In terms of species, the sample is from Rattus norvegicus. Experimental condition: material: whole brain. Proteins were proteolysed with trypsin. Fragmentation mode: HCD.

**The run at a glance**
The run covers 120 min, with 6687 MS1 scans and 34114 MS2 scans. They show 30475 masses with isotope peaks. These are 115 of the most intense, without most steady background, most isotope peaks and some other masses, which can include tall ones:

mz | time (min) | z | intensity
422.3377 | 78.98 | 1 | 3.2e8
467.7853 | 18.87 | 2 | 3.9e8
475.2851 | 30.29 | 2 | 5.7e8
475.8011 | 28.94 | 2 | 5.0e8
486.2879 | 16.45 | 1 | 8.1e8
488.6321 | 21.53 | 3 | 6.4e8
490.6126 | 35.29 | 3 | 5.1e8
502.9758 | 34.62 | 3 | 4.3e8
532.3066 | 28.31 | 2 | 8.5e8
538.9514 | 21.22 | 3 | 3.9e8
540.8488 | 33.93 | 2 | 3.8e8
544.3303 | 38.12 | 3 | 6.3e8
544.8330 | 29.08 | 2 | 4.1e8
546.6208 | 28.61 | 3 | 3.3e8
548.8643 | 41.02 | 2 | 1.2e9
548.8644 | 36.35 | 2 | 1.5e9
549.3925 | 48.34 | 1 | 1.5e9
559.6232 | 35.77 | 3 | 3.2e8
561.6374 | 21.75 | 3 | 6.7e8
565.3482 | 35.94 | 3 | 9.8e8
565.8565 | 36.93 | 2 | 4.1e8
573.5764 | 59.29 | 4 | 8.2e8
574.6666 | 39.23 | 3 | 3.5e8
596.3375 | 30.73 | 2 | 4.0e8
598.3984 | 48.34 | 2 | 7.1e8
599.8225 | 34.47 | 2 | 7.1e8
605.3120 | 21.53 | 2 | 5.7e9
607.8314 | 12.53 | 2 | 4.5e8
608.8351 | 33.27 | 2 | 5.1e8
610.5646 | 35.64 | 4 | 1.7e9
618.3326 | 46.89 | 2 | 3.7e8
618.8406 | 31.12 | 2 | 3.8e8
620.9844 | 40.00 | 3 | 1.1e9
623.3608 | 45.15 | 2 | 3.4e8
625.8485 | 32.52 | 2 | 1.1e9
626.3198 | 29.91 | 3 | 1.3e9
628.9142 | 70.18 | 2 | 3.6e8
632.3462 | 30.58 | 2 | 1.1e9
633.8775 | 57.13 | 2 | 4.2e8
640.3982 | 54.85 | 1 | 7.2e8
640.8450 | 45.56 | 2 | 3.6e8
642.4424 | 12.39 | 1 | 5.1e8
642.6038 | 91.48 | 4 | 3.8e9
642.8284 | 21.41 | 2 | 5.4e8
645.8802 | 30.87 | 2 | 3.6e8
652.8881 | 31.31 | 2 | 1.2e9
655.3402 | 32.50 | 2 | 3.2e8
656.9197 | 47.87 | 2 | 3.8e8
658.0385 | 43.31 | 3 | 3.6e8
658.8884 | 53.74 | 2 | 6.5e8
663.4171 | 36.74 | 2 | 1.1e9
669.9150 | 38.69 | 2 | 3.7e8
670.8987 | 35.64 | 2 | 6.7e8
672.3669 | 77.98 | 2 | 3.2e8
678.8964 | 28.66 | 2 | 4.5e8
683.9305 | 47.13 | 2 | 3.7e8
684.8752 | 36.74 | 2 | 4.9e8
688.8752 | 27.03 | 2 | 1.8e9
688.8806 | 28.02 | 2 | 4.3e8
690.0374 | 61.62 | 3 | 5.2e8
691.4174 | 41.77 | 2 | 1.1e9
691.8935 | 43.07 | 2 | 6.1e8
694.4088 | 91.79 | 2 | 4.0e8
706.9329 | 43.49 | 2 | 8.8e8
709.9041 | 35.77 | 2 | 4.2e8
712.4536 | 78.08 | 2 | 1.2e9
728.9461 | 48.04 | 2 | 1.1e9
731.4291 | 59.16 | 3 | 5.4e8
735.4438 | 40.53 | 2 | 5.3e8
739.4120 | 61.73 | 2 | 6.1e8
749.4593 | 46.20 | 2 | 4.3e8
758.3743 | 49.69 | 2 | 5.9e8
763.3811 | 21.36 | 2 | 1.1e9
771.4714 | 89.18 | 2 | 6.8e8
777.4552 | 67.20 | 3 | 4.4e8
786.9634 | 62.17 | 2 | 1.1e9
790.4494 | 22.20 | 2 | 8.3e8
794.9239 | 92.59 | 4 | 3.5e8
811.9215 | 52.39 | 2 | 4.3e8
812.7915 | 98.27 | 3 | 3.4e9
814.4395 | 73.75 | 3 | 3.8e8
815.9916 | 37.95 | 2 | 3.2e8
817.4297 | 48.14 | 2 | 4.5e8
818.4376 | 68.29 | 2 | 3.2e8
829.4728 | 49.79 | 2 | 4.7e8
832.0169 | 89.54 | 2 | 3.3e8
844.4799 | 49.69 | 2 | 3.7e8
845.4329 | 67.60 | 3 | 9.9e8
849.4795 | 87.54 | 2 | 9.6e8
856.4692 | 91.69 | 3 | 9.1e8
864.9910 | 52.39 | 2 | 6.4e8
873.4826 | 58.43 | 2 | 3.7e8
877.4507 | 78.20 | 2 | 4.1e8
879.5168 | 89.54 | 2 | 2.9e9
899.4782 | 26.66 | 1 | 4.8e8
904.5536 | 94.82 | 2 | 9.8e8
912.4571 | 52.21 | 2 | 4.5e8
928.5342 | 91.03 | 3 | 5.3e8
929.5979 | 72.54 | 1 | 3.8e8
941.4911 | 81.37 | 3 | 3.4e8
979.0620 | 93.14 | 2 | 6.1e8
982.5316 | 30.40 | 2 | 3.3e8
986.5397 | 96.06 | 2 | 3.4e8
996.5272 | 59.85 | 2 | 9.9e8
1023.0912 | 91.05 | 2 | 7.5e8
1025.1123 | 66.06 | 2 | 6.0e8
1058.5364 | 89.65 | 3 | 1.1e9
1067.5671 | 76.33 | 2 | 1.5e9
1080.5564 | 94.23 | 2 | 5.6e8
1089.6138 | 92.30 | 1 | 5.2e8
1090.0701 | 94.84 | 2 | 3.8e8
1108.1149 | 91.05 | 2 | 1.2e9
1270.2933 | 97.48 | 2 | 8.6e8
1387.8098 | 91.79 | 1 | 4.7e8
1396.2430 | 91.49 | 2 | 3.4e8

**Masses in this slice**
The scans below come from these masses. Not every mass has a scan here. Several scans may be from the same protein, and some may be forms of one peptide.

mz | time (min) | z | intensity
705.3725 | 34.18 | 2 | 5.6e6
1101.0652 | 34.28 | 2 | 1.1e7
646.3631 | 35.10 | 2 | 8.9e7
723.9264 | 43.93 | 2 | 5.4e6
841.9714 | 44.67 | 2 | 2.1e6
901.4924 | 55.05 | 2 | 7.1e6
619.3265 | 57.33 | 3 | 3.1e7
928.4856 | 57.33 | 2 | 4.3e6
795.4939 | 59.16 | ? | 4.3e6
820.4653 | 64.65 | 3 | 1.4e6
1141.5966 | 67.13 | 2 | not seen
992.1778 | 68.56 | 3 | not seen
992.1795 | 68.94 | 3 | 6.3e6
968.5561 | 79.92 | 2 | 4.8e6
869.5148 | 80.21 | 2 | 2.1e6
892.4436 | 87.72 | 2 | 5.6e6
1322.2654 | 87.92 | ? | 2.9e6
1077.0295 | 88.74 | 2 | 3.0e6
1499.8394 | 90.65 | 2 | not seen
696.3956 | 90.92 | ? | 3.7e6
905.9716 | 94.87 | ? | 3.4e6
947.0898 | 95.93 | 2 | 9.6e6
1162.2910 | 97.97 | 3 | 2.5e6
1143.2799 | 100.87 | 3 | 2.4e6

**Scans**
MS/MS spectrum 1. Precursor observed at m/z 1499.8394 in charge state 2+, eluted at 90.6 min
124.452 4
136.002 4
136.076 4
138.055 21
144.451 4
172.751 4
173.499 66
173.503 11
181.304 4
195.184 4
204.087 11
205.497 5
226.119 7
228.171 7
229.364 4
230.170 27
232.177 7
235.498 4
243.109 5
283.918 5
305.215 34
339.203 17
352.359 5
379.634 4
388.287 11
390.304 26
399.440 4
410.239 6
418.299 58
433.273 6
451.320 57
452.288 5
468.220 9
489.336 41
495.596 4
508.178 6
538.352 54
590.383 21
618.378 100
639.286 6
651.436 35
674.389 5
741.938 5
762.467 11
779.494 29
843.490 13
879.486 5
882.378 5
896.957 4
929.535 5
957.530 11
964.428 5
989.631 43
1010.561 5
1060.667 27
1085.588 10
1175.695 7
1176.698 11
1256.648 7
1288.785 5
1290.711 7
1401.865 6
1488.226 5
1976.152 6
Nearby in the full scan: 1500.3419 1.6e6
Explained peaks: y(1) at 451.320, y(2) at 538.352, y(3) at 651.436, y(4) at 779.494, y(6) at 989.631, y(7) at 1060.667, y(8) at 1175.695, y(9) at 1288.785, y(10) at 1401.865, b(1) at 418.299, b(2) at 489.336, b(3) at 618.378, b(5) at 843.490, b(6) at 957.530, b(7) at 1085.588, b(9) at 1256.648, y(4)-NH3 at 762.467, a(1) at 390.304, a(3) at 590.383, a(6) at 929.535, internal PQ at 226.119, internal QN at 243.109, internal PIQ at 339.203, internal APIQ at 410.239, internal PIQL at 452.288, internal PQNQ at 468.220, internal PQNQGN at 639.286, cleaved tag at 305.215
Potential peptides:
1. (tmtpro)-LAEPQNQGNNQVLLDAPIQLSK(tmtpro) | 0.99

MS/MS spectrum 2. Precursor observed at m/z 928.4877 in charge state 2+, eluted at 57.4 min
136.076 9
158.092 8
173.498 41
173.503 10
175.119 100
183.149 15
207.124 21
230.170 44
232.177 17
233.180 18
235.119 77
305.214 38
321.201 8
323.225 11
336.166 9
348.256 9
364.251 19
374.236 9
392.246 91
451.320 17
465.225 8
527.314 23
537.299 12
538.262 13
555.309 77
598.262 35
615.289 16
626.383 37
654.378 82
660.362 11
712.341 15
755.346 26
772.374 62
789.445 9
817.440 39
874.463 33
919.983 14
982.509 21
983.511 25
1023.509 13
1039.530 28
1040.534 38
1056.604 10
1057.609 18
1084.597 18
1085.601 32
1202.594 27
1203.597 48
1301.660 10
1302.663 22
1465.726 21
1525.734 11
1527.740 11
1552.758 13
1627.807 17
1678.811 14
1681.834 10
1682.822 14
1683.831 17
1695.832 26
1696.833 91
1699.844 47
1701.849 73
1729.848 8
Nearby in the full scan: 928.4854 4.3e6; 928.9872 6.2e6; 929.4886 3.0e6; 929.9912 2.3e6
Explained peaks: y(1) at 175.119, y(4) at 538.262, y(6) at 772.374, y(8) at 982.509, y(9) at 1039.530, y(10) at 1202.594, y(11) at 1301.660, b(1) at 392.246, b(2) at 555.309, b(3) at 654.378, b(4) at 817.440, b(5) at 874.463, b(7) at 1084.597, y(1)-NH3 at 158.092, y(6)-NH3 at 755.346, b(2)-H2O at 537.299, a(1) at 364.251, a(2) at 527.314, a(3) at 626.383, a(4) at 789.445, a(7) at 1056.604, internal PH-CO at 207.124, internal PH at 235.119, internal PHT at 336.166, internal PHTFD at 598.262, Y immonium at 136.076, cleaved tag at 305.214, y(8) 13C at 983.511
Potential peptides:
1. (tmtpro)-SYVYGPIPHTFDR | 0.99

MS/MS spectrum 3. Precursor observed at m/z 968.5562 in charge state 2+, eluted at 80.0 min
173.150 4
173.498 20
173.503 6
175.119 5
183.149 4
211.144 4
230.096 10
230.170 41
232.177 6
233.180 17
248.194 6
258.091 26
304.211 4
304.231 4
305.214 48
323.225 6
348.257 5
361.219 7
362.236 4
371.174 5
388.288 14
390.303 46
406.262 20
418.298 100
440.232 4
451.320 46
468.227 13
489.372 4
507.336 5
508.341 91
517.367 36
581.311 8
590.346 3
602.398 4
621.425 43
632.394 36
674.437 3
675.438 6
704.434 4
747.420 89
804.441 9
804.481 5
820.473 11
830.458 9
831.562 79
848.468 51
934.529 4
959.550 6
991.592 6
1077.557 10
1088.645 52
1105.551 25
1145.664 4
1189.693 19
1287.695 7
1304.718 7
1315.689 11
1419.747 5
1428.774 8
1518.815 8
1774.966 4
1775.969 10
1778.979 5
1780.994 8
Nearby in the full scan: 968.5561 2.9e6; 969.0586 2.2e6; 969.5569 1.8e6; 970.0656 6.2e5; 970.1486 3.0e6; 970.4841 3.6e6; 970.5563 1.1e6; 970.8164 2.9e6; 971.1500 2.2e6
Explained peaks: y(1) at 451.320, y(2) at 508.341, y(3) at 621.425, y(5) at 831.562, y(6) at 991.592, y(7) at 1088.645, y(8) at 1189.693, y(9) at 1304.718, y(10) at 1419.747, y(11) at 1518.815, b(1) at 418.298, b(2) at 517.367, b(3) at 632.394, b(4) at 747.420, b(5) at 848.468, b(7) at 1105.551, b(9) at 1315.689, b(10) at 1428.774, y(9)-NH3 at 1287.695, b(5)-H2O at 830.458, a(1) at 390.303, a(2) at 489.372, a(5) at 820.473, a(7) at 1077.557, parent-H2O(2+) at 959.550, internal PL-CO at 183.149, internal PL at 211.144, internal PC(cam)-CO at 230.096, internal PC(cam) at 258.091, internal C(cam)PL at 371.174, internal PC(cam)PL at 468.227, internal PC(cam)PLL at 581.311, cleaved tag at 305.214
Potential peptides:
1. (tmtpro)-IVDDTPC(cam)PLLGK(tmtpro) | 0.99

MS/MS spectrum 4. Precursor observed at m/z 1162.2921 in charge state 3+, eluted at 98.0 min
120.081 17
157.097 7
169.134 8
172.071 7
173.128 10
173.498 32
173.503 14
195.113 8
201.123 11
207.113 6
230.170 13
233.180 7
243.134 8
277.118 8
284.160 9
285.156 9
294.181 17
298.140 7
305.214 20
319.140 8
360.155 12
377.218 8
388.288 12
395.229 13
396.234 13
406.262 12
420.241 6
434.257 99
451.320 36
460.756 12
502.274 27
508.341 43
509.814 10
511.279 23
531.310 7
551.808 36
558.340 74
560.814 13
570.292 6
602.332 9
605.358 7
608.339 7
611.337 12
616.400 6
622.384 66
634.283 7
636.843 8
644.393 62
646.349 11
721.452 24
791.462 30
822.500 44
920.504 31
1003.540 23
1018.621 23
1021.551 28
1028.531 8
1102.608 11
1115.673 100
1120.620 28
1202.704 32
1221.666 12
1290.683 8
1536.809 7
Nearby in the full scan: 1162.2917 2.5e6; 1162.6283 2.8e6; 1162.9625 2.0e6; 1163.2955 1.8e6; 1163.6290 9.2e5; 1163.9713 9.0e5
Explained peaks: y(1) at 451.320, y(2) at 508.341, y(3) at 622.384, y(4) at 721.452, y(5) at 822.500, y(7) at 1018.621, y(7)(2+) at 509.814, y(8) at 1115.673, y(8)(2+) at 558.340, y(9) at 1202.704, b(1) at 434.257, b(2) at 531.310, b(3) at 644.393, b(4) at 791.462, b(5) at 920.504, b(6) at 1021.551, b(7) at 1120.620, b(8) at 1221.666, b(11) at 1536.809, y(3)-NH3 at 605.358, b(6)-H2O at 1003.540, b(7)-H2O at 1102.608, b(9)-H2O at 1290.683, a(1) at 406.262, a(3) at 616.400, internal GN at 172.071, internal TV-CO at 173.128, internal PP at 195.113, internal TV at 201.123, internal LE at 243.134, internal FE at 277.118, internal VSP at 284.160, internal GNL at 285.156, internal PPV at 294.181, internal FGN at 319.140, internal PPVT at 395.229, internal PPVTVN at 608.339, F immonium at 120.081, cleaved tag at 305.214
Potential peptides:
1. (tmtpro)-EPLFETVTSLDSFGNLEVSPPVTVNGK(tmtpro) | 0.99

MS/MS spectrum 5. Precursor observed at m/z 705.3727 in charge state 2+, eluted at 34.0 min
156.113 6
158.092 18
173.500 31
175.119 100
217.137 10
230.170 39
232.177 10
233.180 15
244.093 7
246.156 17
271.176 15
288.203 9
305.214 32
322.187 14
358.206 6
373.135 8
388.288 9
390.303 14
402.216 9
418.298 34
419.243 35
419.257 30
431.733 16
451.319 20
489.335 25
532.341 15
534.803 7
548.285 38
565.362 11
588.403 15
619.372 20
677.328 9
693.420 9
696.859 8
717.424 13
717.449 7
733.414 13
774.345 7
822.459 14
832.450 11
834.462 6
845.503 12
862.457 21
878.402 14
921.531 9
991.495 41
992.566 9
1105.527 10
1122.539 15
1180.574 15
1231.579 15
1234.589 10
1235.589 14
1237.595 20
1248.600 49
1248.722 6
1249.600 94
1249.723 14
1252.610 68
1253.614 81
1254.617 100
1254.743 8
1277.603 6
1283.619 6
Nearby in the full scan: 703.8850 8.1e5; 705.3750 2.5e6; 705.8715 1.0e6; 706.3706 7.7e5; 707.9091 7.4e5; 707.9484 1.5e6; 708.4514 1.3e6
Explained peaks: y(1) at 175.119, y(2) at 288.203, y(3) at 419.243, y(4) at 548.285, y(5) at 677.328, y(7) at 878.402, b(1) at 419.257, b(2) at 532.341, b(3) at 619.372, b(4) at 733.414, b(5) at 862.457, b(6) at 991.495, b(7) at 1122.539, y(1)-NH3 at 158.092, y(2)-NH3 at 271.176, y(3)-NH3 at 402.216, y(6)-NH3 at 774.345, a(5) at 834.462, parent-NH3(2+) at 696.859, internal NEE at 373.135, cleaved tag at 305.214
Potential peptides:
1. (tmtpro)-NLSNEEMIR | 0.99

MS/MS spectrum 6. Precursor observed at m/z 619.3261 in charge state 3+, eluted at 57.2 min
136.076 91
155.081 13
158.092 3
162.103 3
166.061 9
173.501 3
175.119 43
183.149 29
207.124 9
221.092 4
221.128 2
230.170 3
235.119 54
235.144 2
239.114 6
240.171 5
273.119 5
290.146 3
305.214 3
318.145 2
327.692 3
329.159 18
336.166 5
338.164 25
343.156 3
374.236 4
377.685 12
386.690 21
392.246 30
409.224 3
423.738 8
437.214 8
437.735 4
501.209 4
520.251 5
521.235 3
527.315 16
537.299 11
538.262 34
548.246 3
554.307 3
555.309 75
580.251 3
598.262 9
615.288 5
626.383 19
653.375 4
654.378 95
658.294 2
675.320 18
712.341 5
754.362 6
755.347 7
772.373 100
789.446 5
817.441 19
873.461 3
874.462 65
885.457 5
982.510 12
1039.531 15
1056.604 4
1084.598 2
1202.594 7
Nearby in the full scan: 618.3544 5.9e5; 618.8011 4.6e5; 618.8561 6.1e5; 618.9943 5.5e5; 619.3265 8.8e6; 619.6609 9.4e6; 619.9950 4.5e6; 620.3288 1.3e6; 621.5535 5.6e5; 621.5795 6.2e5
Same neutral mass as scan 2, in a different charge state and at about the same time. Recurring here: scan 2's b(5), b(7), y(1), y(4), y(6), y(8), y(9) and y(10).
Explained peaks: y(1) at 175.119, y(2) at 290.146, y(3) at 437.214, y(4) at 538.262, y(5) at 675.320, y(5)(2+) at 338.164, y(6) at 772.373, y(6)(2+) at 386.690, y(7) at 885.457, y(8) at 982.510, y(9) at 1039.531, y(10) at 1202.594, b(1) at 392.246, b(2) at 555.309, b(3) at 654.378, b(4) at 817.441, b(5) at 874.462, b(7) at 1084.598, y(1)-NH3 at 158.092, y(2)-NH3 at 273.119, y(4)-H2O at 520.251, y(4)-NH3 at 521.235, y(5)-NH3 at 658.294, y(5)-H2O(2+) at 329.159, y(6)-H2O at 754.362, y(6)-NH3 at 755.347, y(6)-H2O(2+) at 377.685, b(2)-H2O at 537.299, a(2) at 527.315, a(3) at 626.383, a(4) at 789.446, a(7) at 1056.604, internal GP at 155.081, internal PH-CO at 207.124, internal YG at 221.092, internal PH at 235.119, internal HT at 239.114, internal YGP at 318.145, internal PHT at 336.166, internal HTFD at 501.209, internal PHTFD at 598.262, Y immonium at 136.076, cleaved tag at 305.214
Potential peptides:
1. (tmtpro)-SYVYGPIPHTFDR | 0.99

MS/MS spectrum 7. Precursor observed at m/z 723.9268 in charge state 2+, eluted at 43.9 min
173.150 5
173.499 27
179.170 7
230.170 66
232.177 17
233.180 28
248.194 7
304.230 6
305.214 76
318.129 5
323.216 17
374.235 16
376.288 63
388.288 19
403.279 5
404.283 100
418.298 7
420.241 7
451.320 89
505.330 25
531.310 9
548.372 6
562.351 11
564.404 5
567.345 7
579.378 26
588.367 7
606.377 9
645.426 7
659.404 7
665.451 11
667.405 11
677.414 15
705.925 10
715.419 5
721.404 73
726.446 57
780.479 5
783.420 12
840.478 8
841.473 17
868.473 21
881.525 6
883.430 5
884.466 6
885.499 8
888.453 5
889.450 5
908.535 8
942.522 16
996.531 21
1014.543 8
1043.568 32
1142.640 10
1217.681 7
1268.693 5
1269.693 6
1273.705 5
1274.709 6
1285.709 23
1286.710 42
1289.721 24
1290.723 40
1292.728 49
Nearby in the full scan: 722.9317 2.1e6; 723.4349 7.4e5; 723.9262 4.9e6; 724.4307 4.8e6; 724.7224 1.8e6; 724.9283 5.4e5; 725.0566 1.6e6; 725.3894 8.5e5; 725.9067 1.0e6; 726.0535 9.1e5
Explained peaks: y(1) at 451.320, y(2) at 579.378, y(3) at 726.446, y(4) at 841.473, y(5) at 942.522, y(6) at 1043.568, b(1) at 404.283, b(2) at 505.330, b(3) at 606.377, b(4) at 721.404, b(5) at 868.473, b(6) at 996.531, y(2)-NH3 at 562.351, b(3)-H2O at 588.367, a(1) at 376.288, a(5) at 840.478, parent-NH3(2+) at 715.419, internal TTD at 318.129, cleaved tag at 305.214
Potential peptides:
1. (tmtpro)-VTTDFQK(tmtpro) | 0.99

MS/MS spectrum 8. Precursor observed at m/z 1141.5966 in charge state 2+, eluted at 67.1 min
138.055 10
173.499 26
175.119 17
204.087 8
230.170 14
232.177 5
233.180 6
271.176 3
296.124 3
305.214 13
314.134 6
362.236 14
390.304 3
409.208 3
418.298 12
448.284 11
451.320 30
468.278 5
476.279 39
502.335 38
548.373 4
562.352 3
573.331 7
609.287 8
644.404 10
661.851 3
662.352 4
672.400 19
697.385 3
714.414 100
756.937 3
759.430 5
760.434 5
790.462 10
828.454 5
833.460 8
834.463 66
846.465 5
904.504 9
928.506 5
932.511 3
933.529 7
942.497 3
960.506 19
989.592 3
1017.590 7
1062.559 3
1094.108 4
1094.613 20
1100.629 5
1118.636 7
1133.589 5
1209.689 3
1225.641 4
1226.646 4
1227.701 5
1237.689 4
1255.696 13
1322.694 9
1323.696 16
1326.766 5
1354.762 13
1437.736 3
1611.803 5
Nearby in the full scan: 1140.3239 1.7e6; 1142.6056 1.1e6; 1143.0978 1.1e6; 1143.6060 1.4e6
Explained peaks: y(1) at 175.119, y(4) at 502.335, y(6) at 714.414, y(8) at 928.506, y(12) at 1322.694, y(12)(2+) at 661.851, b(1) at 362.236, b(2) at 476.279, b(3) at 573.331, b(4) at 672.400, b(5) at 759.430, b(6) at 846.465, b(7) at 960.506, b(10) at 1225.641, y(2)-NH3 at 271.176, y(6)-NH3 at 697.385, b(6)-H2O at 828.454, b(7)-H2O at 942.497, a(2) at 448.284, a(4) at 644.404, a(7) at 932.511, internal PDT-H2O at 296.124, internal PDT at 314.134, internal PPAEVD at 609.287, cleaved tag at 305.214, y(12)(2+) 13C at 662.352, b(10) 13C at 1226.646
Potential peptides:
1. (tmtpro)-GNPVSSNPPAEVDPDTILR | 0.99

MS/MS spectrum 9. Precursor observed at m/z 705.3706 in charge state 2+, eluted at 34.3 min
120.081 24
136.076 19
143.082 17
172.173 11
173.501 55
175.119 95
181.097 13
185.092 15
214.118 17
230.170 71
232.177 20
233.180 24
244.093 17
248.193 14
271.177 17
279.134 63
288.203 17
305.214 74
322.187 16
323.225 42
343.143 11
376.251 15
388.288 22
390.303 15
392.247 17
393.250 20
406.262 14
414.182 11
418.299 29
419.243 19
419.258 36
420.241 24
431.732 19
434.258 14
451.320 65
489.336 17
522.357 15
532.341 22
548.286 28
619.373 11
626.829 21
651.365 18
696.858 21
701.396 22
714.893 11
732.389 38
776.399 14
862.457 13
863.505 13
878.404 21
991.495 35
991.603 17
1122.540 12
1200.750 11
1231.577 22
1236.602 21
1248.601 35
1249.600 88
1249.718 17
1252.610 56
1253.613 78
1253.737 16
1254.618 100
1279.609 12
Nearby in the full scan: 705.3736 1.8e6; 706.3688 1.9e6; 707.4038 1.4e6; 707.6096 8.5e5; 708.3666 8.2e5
The same precursor as scan 5 and at about the same time. Recurring here: that scan's b(5), b(6), b(7), y(1), y(2), y(3), y(4) and y(7).
Explained peaks: y(1) at 175.119, y(2) at 288.203, y(3) at 419.243, y(4) at 548.286, y(7) at 878.404, b(1) at 419.258, b(2) at 532.341, b(3) at 619.373, b(5) at 862.457, b(6) at 991.495, b(7) at 1122.540, y(2)-NH3 at 271.177, parent-NH3(2+) at 696.858, cleaved tag at 305.214
Potential peptides:
1. (tmtpro)-NLSNEEMIR | 0.99

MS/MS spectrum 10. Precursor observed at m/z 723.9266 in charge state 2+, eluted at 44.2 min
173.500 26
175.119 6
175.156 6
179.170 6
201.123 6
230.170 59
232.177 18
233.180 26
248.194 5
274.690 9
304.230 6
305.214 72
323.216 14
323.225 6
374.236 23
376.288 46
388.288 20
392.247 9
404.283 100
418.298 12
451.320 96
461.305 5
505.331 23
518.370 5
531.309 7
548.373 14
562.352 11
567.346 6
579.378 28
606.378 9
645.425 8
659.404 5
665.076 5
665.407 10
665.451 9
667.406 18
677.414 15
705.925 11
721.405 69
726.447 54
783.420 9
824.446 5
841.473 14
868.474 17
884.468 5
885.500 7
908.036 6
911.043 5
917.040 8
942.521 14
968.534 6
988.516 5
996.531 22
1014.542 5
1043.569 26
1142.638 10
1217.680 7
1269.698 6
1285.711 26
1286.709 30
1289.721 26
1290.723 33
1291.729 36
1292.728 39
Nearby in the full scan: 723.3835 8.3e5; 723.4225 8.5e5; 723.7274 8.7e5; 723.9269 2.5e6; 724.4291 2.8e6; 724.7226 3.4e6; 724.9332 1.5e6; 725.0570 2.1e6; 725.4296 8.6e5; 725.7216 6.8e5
The same precursor as scan 7 and at about the same time. Recurring here: that scan's b(5), b(6), y(1), y(2), y(3), y(4), y(5) and y(6).
Explained peaks: y(1) at 451.320, y(2) at 579.378, y(3) at 726.447, y(4) at 841.473, y(5) at 942.521, y(6) at 1043.569, b(1) at 404.283, b(2) at 505.331, b(3) at 606.378, b(4) at 721.405, b(5) at 868.474, b(6) at 996.531, y(2)-NH3 at 562.352, y(4)-NH3 at 824.446, a(1) at 376.288, a(6) at 968.534, cleaved tag at 305.214
Potential peptides:
1. (tmtpro)-VTTDFQK(tmtpro) | 0.99

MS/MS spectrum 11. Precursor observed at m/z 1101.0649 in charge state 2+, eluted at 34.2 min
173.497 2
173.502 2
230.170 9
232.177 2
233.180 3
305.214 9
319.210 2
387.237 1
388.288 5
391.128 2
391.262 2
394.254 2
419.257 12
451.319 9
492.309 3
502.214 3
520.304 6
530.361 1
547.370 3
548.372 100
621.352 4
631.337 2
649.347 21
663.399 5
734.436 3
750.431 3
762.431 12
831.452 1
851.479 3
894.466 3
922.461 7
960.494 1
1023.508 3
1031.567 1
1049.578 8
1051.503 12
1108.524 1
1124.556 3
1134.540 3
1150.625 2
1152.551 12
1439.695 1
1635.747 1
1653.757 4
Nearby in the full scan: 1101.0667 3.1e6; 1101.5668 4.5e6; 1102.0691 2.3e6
Explained peaks: y(1) at 451.319, y(2) at 548.372, y(3) at 663.399, y(4) at 750.431, y(5) at 851.479, y(7) at 1049.578, y(8) at 1150.625, y(10) at 1439.695, b(1) at 419.257, b(2) at 520.304, b(3) at 649.347, b(4) at 762.431, b(5) at 922.461, b(6) at 1051.503, b(7) at 1152.551, b(12) at 1653.757, y(2)-H2O at 530.361, y(7)-H2O at 1031.567, b(3)-H2O at 631.337, b(7)-H2O at 1134.540, b(12)-H2O at 1635.747, a(1) at 391.262, a(2) at 492.309, a(3) at 621.352, a(4) at 734.436, a(5) at 894.466, a(6) at 1023.508, a(7) at 1124.556, internal C(cam)ET at 391.128, internal PTTSD at 502.214, cleaved tag at 305.214
Potential peptides:
1. (tmtpro)-NTELC(cam)ETPTTSDPK(tmtpro) | 0.99

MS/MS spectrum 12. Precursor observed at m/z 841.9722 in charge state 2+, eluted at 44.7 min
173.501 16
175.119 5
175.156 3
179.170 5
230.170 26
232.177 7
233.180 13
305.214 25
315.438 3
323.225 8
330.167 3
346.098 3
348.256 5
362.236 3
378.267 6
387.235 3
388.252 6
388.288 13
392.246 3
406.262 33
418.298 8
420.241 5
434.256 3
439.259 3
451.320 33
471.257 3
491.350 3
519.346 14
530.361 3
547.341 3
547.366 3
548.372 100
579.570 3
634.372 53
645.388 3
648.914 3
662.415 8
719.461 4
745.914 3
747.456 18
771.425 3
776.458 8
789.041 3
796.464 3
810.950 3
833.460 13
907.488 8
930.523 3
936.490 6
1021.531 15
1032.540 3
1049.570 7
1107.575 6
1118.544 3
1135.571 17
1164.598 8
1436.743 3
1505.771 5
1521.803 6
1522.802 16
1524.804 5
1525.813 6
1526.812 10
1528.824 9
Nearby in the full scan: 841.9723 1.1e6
Explained peaks: y(1) at 451.320, y(2) at 548.372, y(3) at 662.415, y(4) at 776.458, y(5) at 936.490, y(6) at 1049.570, y(7) at 1164.598, b(1) at 406.262, b(2) at 519.346, b(3) at 634.372, b(4) at 747.456, b(5) at 907.488, b(6) at 1021.531, b(7) at 1135.571, y(2)-H2O at 530.361, y(3)-NH3 at 645.388, y(6)-NH3 at 1032.540, b(7)-NH3 at 1118.544, a(1) at 378.267, a(2) at 491.350, a(4) at 719.461, a(7) at 1107.575, parent-NH3(2+) at 833.460, cleaved tag at 305.214
Potential peptides:
1. (tmtpro)-TIDLC(cam)NNPK(tmtpro) | 0.99

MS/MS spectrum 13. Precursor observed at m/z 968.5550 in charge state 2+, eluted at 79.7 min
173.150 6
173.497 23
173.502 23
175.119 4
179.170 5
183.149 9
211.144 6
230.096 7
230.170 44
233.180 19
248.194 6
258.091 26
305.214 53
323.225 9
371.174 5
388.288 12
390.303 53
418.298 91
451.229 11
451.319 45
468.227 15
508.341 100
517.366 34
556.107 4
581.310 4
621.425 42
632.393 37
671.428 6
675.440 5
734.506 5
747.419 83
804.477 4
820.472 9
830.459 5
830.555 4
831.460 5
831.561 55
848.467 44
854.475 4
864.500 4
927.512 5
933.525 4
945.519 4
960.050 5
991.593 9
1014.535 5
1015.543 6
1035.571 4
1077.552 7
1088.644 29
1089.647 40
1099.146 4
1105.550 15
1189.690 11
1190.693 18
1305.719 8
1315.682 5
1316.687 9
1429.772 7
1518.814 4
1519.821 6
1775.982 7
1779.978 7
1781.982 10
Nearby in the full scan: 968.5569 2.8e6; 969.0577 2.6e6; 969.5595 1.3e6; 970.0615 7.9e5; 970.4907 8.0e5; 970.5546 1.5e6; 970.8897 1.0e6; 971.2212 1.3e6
The same precursor as scan 3 and at about the same time. Shared peaks include that scan's y(1), y(2), y(3), y(5), y(6), y(7), y(8) and y(11).
Explained peaks: y(1) at 451.319, y(2) at 508.341, y(3) at 621.425, y(4) at 734.506, y(5) at 831.561, y(6) at 991.593, y(7) at 1088.644, y(8) at 1189.690, y(11) at 1518.814, b(1) at 418.298, b(2) at 517.366, b(3) at 632.393, b(4) at 747.419, b(5) at 848.467, b(6) at 945.519, b(7) at 1105.550, b(9) at 1315.682, b(5)-H2O at 830.459, b(6)-H2O at 927.512, a(1) at 390.303, a(5) at 820.472, a(7) at 1077.552, parent-NH3(2+) at 960.050, internal PL-CO at 183.149, internal PL at 211.144, internal PC(cam)-CO at 230.096, internal PC(cam) at 258.091, internal C(cam)PL at 371.174, internal PC(cam)PL at 468.227, internal PC(cam)PLL at 581.310, cleaved tag at 305.214, y(7) 13C at 1089.647, y(11) 13C at 1519.821
Potential peptides:
1. (tmtpro)-IVDDTPC(cam)PLLGK(tmtpro) | 0.99

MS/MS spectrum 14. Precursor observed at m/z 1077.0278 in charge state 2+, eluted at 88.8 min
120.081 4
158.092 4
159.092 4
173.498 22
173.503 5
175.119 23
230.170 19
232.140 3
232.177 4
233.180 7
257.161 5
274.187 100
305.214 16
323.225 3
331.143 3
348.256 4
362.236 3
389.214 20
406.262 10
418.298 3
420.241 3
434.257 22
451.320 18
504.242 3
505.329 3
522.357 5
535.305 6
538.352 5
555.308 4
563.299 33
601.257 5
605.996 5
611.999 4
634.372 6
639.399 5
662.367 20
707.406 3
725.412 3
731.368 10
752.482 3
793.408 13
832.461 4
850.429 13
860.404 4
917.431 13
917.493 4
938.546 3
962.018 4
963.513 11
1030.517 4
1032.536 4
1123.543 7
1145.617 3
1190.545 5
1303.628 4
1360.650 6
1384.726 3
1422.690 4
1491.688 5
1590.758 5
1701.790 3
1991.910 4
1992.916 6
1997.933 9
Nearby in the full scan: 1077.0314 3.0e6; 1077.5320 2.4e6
Explained peaks: y(1) at 175.119, y(2) at 274.187, y(3) at 389.214, y(4) at 504.242, y(6) at 731.368, y(7) at 860.404, y(8) at 917.431, y(9) at 1030.517, y(10) at 1190.545, y(11) at 1303.628, y(12) at 1360.650, y(13) at 1491.688, y(14) at 1590.758, b(1) at 434.257, b(2) at 563.299, b(3) at 662.367, b(4) at 793.408, b(5) at 850.429, b(6) at 963.513, b(7) at 1123.543, b(10) at 1422.690, y(1)-NH3 at 158.092, y(2)-NH3 at 257.161, y(5)-NH3 at 601.257, y(15)-H2O at 1701.790, a(1) at 406.262, a(2) at 535.305, a(3) at 634.372, internal GLC(cam) at 331.143, cleaved tag at 305.214
Potential peptides:
1. (tmtpro)-EEVMGLC(cam)IGELNDDVR | 0.99

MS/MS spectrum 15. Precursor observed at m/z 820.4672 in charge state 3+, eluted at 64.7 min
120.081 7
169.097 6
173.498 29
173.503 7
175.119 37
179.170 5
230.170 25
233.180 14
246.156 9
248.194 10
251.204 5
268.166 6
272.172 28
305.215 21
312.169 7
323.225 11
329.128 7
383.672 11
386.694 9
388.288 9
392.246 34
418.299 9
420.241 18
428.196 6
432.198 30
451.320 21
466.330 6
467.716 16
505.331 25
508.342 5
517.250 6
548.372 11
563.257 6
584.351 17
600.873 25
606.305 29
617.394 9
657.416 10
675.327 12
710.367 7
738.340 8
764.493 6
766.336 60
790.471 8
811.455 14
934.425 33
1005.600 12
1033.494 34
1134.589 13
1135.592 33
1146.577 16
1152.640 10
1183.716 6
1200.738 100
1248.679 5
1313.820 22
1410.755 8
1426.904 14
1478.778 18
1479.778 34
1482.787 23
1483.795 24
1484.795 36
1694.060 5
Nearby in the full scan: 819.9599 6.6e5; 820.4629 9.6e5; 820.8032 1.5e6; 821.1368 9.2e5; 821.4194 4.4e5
Explained peaks: y(1) at 175.119, y(5) at 584.351, y(8) at 1200.738, y(8)(2+) at 600.873, y(9) at 1313.820, y(9)(2+) at 657.416, y(10) at 1426.904, y(13) at 1694.060, b(1) at 420.241, b(3) at 606.305, b(4) at 766.336, b(6) at 934.425, b(7) at 1033.494, b(8) at 1146.577, y(8)-NH3 at 1183.716, a(1) at 392.246, a(4) at 738.340, internal PA at 169.097, internal PAV at 268.166, internal C(cam)PA at 329.128, internal C(cam)PAV at 428.196, internal PSK(tmtpro) at 617.394, cleaved tag at 305.215
Potential peptides:
1. (tmtpro)-DGEC(cam)PAVIIPSK(tmtpro)PLAQR | 0.99

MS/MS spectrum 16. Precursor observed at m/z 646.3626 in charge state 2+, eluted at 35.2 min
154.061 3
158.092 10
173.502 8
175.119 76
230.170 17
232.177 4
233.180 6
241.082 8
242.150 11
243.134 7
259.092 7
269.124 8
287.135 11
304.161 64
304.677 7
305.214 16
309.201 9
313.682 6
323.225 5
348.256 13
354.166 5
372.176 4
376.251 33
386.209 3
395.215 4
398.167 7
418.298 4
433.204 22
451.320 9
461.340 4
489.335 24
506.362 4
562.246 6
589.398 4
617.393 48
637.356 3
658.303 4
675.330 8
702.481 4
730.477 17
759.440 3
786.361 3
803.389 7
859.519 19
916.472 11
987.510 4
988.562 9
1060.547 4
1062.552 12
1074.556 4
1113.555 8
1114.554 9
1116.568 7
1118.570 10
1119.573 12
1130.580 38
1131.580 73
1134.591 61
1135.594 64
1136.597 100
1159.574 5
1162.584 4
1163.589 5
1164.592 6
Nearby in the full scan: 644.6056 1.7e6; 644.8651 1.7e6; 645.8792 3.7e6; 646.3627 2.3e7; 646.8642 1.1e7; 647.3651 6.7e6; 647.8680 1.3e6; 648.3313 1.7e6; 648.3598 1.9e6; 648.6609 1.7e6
Explained peaks: y(1) at 175.119, y(2) at 304.161, y(3) at 433.204, y(4) at 562.246, y(5) at 675.330, y(6) at 803.389, y(7) at 916.472, b(1) at 376.251, b(2) at 489.335, b(3) at 617.393, b(4) at 730.477, b(5) at 859.519, b(6) at 988.562, y(1)-NH3 at 158.092, y(2)-NH3 at 287.135, y(5)-NH3 at 658.303, y(6)-NH3 at 786.361, a(1) at 348.256, a(2) at 461.340, a(3) at 589.398, a(4) at 702.481, parent-H2O(2+) at 637.356, internal LEE-H2O at 354.166, internal LEE at 372.176, cleaved tag at 305.214
Potential peptides:
1. (tmtpro)-ALQLEEER | 0.99

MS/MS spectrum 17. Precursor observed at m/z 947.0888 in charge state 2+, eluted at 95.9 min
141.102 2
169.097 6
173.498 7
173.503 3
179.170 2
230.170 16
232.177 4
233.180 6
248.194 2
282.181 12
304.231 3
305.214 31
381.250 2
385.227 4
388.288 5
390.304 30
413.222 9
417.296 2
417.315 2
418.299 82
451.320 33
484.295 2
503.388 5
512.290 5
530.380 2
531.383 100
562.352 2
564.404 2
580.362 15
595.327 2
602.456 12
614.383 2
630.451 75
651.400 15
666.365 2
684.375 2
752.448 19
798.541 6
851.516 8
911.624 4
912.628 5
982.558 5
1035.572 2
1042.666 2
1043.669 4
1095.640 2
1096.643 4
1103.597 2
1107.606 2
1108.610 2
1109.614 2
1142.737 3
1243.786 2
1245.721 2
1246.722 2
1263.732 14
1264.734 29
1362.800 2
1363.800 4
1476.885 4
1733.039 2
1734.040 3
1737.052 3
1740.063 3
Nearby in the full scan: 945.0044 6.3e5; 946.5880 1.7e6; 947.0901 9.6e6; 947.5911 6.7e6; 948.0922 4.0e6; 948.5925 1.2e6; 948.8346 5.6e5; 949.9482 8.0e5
Explained peaks: y(1) at 451.320, y(2) at 580.362, y(3) at 651.400, y(4) at 752.448, y(5) at 851.516, y(6) at 982.558, y(7) at 1095.640, y(9) at 1263.732, y(10) at 1362.800, b(1) at 418.299, b(2) at 531.383, b(3) at 630.451, b(5) at 798.541, b(6) at 911.624, b(7) at 1042.666, y(2)-H2O at 562.352, y(9)-H2O at 1245.721, a(1) at 390.304, a(2) at 503.388, a(3) at 602.456, internal PA-CO at 141.102, internal PA at 169.097, internal PAL at 282.181, internal LVPA at 381.250, internal PALM at 413.222, internal PALMV at 512.290, cleaved tag at 305.214, y(9)-H2O 13C at 1246.722
Potential peptides:
1. (tmtpro)-ILVPALMVTAEK(tmtpro) | 0.99

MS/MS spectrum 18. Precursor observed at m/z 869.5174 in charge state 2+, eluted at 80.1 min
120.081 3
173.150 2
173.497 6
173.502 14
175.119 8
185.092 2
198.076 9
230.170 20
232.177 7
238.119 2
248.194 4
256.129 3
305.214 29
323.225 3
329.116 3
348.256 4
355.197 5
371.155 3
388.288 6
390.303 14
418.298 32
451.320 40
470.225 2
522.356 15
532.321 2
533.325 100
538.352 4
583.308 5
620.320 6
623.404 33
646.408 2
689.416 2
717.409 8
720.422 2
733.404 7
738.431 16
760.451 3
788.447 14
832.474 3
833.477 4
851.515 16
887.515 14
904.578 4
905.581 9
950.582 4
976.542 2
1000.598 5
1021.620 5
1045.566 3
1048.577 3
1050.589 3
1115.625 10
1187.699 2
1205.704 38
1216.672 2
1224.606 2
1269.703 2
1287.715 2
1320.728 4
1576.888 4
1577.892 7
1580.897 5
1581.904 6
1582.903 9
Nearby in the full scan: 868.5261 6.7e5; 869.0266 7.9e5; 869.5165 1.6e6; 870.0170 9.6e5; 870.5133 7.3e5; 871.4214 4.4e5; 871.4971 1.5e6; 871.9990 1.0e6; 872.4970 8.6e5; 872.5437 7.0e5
Explained peaks: y(1) at 451.320, y(2) at 522.356, y(3) at 623.404, y(4) at 738.431, y(5) at 851.515, y(6) at 950.582, y(7) at 1021.620, y(9) at 1205.704, y(10) at 1320.728, b(1) at 418.298, b(2) at 533.325, b(4) at 717.409, b(5) at 788.447, b(6) at 887.515, b(7) at 1000.598, b(8) at 1115.625, b(9) at 1216.672, b(10) at 1287.715, y(4)-H2O at 720.422, y(9)-H2O at 1187.699, b(10)-H2O at 1269.703, a(1) at 390.303, a(4) at 689.416, a(5) at 760.451, internal PS at 185.092, internal PSA-H2O at 238.119, internal PSA at 256.129, internal PSAV at 355.197, internal DPSA at 371.155, internal PSAVLD at 583.308, cleaved tag at 305.214
Potential peptides:
1. (tmtpro)-LDPSAVLDTAK(tmtpro) | 0.99

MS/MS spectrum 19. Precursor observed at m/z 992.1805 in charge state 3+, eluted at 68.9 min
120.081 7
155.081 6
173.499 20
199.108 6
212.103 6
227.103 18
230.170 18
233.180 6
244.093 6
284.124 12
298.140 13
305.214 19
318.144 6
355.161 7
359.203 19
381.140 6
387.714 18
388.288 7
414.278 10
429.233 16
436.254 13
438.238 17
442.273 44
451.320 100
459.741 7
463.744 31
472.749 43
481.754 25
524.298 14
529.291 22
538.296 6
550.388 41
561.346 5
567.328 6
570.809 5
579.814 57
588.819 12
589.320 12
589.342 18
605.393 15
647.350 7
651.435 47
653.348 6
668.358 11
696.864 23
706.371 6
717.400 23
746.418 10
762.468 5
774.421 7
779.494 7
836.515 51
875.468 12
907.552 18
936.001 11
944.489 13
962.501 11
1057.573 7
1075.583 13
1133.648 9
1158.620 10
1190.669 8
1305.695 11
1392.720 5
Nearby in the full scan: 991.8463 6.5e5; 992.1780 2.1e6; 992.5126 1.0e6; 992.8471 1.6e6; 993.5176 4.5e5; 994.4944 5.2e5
Explained peaks: y(1) at 451.320, y(2) at 550.388, y(3) at 651.435, y(4) at 779.494, y(5) at 836.515, y(6) at 907.552, y(8) at 1133.648, y(8)(2+) at 567.328, y(9) at 1190.669, y(10) at 1305.695, y(10)(2+) at 653.348, b(1) at 442.273, b(2) at 589.342, b(3) at 717.400, b(3)(2+) at 359.203, b(4) at 774.421, b(4)(2+) at 387.714, b(5) at 875.468, b(5)(2+) at 438.238, b(6) at 962.501, b(6)(2+) at 481.754, b(7) at 1075.583, b(7)(2+) at 538.296, b(8)(2+) at 588.819, y(4)-NH3 at 762.468, b(5)-H2O(2+) at 429.233, b(6)-H2O at 944.489, b(6)-H2O(2+) at 472.749, b(7)-H2O at 1057.573, b(7)-H2O(2+) at 529.291, b(8)-H2O at 1158.620, b(8)-H2O(2+) at 579.814, b(10)-H2O at 1392.720, b(10)-H2O(2+) at 696.864, a(1) at 414.278, a(2) at 561.346, internal GP at 155.081, internal PE-CO at 199.108, internal PE at 227.103, internal QD at 244.093, internal GPE at 284.124, internal PEA at 298.140, internal GPEA at 355.161, F immonium at 120.081, cleaved tag at 305.214, b(8)(2+) 13C at 589.320
Potential peptides:
1. (tmtpro)-HFQGTSITFSMQDGPEAGQTVK(tmtpro) | 0.99

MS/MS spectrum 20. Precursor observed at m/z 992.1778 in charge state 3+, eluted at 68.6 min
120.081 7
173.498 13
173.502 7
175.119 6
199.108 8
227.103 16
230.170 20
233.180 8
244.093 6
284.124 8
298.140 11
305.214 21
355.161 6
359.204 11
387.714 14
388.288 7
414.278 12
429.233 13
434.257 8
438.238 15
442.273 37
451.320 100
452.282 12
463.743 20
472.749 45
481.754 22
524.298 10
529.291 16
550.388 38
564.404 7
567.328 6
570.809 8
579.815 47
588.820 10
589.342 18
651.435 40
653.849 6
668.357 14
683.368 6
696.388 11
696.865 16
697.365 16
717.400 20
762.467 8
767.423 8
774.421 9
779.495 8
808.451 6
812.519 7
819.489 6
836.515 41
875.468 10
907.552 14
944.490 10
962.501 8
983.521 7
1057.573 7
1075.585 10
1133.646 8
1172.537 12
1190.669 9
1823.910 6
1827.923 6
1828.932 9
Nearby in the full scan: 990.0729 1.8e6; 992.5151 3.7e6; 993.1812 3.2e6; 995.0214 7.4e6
The same precursor as scan 19 and at about the same time. The peaks in common include scan 19's y(2), y(3), y(4), y(5), y(6), y(8), y(8)(2+) and y(9).
Explained peaks: y(1) at 451.320, y(2) at 550.388, y(3) at 651.435, y(4) at 779.495, y(5) at 836.515, y(6) at 907.552, y(8) at 1133.646, y(8)(2+) at 567.328, y(9) at 1190.669, b(1) at 442.273, b(2) at 589.342, b(3) at 717.400, b(3)(2+) at 359.204, b(4) at 774.421, b(4)(2+) at 387.714, b(5) at 875.468, b(5)(2+) at 438.238, b(6) at 962.501, b(6)(2+) at 481.754, b(7) at 1075.585, b(8)(2+) at 588.820, y(4)-NH3 at 762.467, y(5)-NH3 at 819.489, b(5)-H2O(2+) at 429.233, b(6)-H2O at 944.490, b(6)-H2O(2+) at 472.749, b(7)-H2O at 1057.573, b(7)-H2O(2+) at 529.291, b(8)-H2O(2+) at 579.815, b(10)-H2O(2+) at 696.865, a(1) at 414.278, internal PE-CO at 199.108, internal PE at 227.103, internal QD at 244.093, internal GPE at 284.124, internal PEA at 298.140, internal GPEA at 355.161, F immonium at 120.081, cleaved tag at 305.214, b(10)-H2O(2+) 13C at 697.365
Potential peptides:
1. (tmtpro)-HFQGTSITFSMQDGPEAGQTVK(tmtpro) | 0.99

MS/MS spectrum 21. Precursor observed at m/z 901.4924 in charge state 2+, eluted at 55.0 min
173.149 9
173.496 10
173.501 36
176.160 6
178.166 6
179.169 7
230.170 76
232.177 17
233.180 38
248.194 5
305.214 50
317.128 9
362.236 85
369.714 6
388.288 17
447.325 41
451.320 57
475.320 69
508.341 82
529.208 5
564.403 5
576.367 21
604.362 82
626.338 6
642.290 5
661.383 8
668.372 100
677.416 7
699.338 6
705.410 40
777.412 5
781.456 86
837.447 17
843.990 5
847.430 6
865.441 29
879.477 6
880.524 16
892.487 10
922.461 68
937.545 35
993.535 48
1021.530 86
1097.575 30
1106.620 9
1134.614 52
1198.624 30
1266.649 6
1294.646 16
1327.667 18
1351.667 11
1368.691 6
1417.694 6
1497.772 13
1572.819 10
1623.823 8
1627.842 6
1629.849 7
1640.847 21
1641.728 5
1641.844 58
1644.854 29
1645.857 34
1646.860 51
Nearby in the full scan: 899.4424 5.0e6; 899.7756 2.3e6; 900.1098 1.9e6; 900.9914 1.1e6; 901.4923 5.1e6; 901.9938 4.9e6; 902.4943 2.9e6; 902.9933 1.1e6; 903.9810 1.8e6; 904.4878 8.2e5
Explained peaks: y(1) at 451.320, y(2) at 508.341, y(3) at 668.372, y(4) at 781.456, y(5) at 880.524, y(6) at 937.545, y(7) at 1097.575, y(8) at 1198.624, y(9) at 1327.667, b(1) at 362.236, b(2) at 475.320, b(3) at 604.362, b(4) at 705.410, b(5) at 865.441, b(6) at 922.461, b(7) at 1021.530, b(8) at 1134.614, b(9) at 1294.646, b(10) at 1351.667, b(5)-H2O at 847.430, a(2) at 447.325, a(3) at 576.367, a(4) at 677.416, a(5) at 837.447, a(7) at 993.535, a(8) at 1106.620, a(9) at 1266.649, parent-H2O(2+) at 892.487, internal C(cam)GV at 317.128, cleaved tag at 305.214
Potential peptides:
1. (tmtpro)-GIETC(cam)GVLC(cam)GK(tmtpro) | 0.99

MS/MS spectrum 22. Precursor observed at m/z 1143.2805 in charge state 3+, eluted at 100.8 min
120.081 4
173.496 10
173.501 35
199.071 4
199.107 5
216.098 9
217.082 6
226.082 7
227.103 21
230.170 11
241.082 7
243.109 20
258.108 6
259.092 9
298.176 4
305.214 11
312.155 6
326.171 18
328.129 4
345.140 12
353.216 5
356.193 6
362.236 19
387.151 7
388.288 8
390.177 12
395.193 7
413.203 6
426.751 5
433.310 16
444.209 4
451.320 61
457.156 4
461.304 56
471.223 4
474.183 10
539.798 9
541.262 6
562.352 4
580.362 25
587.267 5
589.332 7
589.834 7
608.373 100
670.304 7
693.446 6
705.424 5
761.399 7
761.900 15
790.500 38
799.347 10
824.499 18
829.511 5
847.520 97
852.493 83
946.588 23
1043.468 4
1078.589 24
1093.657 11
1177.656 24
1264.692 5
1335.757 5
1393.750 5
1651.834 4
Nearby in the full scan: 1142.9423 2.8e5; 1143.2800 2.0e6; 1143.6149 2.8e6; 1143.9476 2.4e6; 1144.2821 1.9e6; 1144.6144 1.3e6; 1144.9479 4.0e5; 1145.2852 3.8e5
Explained peaks: y(1) at 451.320, y(2) at 580.362, y(3) at 693.446, y(4) at 790.500, y(5) at 847.520, y(6) at 946.588, y(7) at 1093.657, y(9) at 1335.757, b(1) at 362.236, b(2) at 461.304, b(3) at 608.373, b(4) at 705.424, b(5) at 852.493, b(7) at 1078.589, b(8) at 1177.656, b(9) at 1264.692, y(2)-H2O at 562.352, y(5)-H2O at 829.511, a(2) at 433.310, a(5) at 824.499, internal SE-H2O at 199.071, internal PE-CO at 199.107, internal SQ at 216.098, internal SE at 217.082, internal PE at 227.103, internal EE-H2O at 241.082, internal NQ at 243.109, internal QE at 258.108, internal EE at 259.092, internal PEV at 326.171, internal SQE at 345.140, internal INQ at 356.193, internal QEE at 387.151, internal NQF at 390.177, internal PEVS at 413.203, internal EVSQ at 444.209, internal PFPE at 471.223, internal SQEE at 474.183, internal PEVSQ at 541.262, internal PEVSQE at 670.304, F immonium at 120.081, cleaved tag at 305.214
Potential peptides:
1. (tmtpro)-GVFPFPEVSQEELSEINQFVGPLEK(tmtpro) | 0.99

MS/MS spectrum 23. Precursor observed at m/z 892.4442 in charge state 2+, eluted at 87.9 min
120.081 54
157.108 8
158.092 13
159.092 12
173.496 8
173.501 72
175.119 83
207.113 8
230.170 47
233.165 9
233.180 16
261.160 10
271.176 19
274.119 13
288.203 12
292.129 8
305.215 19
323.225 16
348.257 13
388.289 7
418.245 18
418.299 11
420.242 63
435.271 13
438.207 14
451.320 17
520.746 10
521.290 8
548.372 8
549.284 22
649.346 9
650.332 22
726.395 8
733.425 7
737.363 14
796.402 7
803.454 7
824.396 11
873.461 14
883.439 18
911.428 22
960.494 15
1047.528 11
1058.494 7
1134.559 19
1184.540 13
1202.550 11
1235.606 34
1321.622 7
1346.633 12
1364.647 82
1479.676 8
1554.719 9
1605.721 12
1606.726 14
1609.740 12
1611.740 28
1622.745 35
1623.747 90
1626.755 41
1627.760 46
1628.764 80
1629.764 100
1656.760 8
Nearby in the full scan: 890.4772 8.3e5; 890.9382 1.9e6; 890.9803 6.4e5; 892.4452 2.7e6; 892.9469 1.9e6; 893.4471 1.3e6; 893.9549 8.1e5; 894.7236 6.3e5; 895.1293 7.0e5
Explained peaks: y(1) at 175.119, y(2) at 288.203, y(3) at 435.271, y(6) at 726.395, y(7) at 873.461, y(8) at 960.494, y(9) at 1047.528, y(10) at 1134.559, y(11) at 1235.606, y(12) at 1364.647, b(1) at 420.242, b(2) at 549.284, b(3) at 650.332, b(4) at 737.363, b(5) at 824.396, b(6) at 911.428, b(7) at 1058.494, b(9) at 1202.550, y(1)-H2O at 157.108, y(1)-NH3 at 158.092, y(2)-NH3 at 271.176, y(3)-NH3 at 418.245, y(12)-H2O at 1346.633, b(9)-H2O at 1184.540, a(2) at 521.290, a(5) at 796.402, parent-H2O(2+) at 883.439, internal FL-CO at 233.165, internal FL at 261.160, internal SFG-H2O at 274.119, internal SFG at 292.129, F immonium at 120.081, cleaved tag at 305.215
Potential peptides:
1. (tmtpro)-DETSSSFGSFFLR | 0.99

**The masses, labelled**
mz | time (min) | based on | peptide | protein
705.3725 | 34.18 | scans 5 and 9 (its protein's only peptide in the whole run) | (tmtpro)-NLSNEEMIR | Tceal1 (rests on one peptide)
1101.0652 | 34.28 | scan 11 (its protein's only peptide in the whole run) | (tmtpro)-NTELC(cam)ETPTTSDPK(tmtpro) | Ubxn4 (rests on one peptide)
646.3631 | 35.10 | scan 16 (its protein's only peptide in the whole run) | (tmtpro)-ALQLEEER | Ezr (rests on one peptide)
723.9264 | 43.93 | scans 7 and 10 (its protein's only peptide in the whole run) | (tmtpro)-VTTDFQK(tmtpro) | Psmb3 (rests on one peptide)
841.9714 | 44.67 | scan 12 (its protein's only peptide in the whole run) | (tmtpro)-TIDLC(cam)NNPK(tmtpro) | UDP-glucose glycoprotein glucosyltransferase 2 (A0A8I6AAP2) (rests on one peptide)
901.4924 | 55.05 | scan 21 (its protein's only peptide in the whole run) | (tmtpro)-GIETC(cam)GVLC(cam)GK(tmtpro) | Stambp (rests on one peptide)
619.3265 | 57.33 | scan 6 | (tmtpro)-SYVYGPIPHTFDR | Cox4i1
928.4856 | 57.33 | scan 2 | (tmtpro)-SYVYGPIPHTFDR | Cox4i1
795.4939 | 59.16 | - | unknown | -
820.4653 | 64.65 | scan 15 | (tmtpro)-DGEC(cam)PAVIIPSK(tmtpro)PLAQR | Slc44a2
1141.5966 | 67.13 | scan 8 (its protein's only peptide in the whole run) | (tmtpro)-GNPVSSNPPAEVDPDTILR | Poldip3 (rests on one peptide)
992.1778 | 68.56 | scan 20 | (tmtpro)-HFQGTSITFSMQDGPEAGQTVK(tmtpro) | Fhit
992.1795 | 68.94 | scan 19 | (tmtpro)-HFQGTSITFSMQDGPEAGQTVK(tmtpro) | Fhit
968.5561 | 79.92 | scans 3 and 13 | (tmtpro)-IVDDTPC(cam)PLLGK(tmtpro) | Slc44a2
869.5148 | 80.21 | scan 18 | (tmtpro)-LDPSAVLDTAK(tmtpro) | Lrpprc
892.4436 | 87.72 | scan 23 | (tmtpro)-DETSSSFGSFFLR | Lrpprc
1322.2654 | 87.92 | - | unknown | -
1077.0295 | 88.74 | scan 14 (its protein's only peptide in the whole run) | (tmtpro)-EEVMGLC(cam)IGELNDDVR | Brcc3 (rests on one peptide)
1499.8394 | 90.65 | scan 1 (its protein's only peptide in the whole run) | (tmtpro)-LAEPQNQGNNQVLLDAPIQLSK(tmtpro) | Abcf3 (rests on one peptide)
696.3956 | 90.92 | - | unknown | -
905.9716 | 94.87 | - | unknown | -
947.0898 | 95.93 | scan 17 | (tmtpro)-ILVPALMVTAEK(tmtpro) | Ephx2
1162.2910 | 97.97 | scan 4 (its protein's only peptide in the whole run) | (tmtpro)-EPLFETVTSLDSFGNLEVSPPVTVNGK(tmtpro) | Padi2 (rests on one peptide)
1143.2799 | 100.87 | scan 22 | (tmtpro)-GVFPFPEVSQEELSEINQFVGPLEK(tmtpro) | Acad9

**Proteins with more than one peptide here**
- Scans 3, 13 and 15: 2 peptides of Choline transporter-like protein 2 (Slc44a2, B4F795). These scans cover residues 155-171 and 395-406 of its 705 residues.
- Scans 18 and 23: 2 peptides of Leucine-rich PPR motif-containing protein, mitochondrial (Lrpprc, Q5SGE0). These scans cover residues 365-377 and 739-749 of its 1392 residues.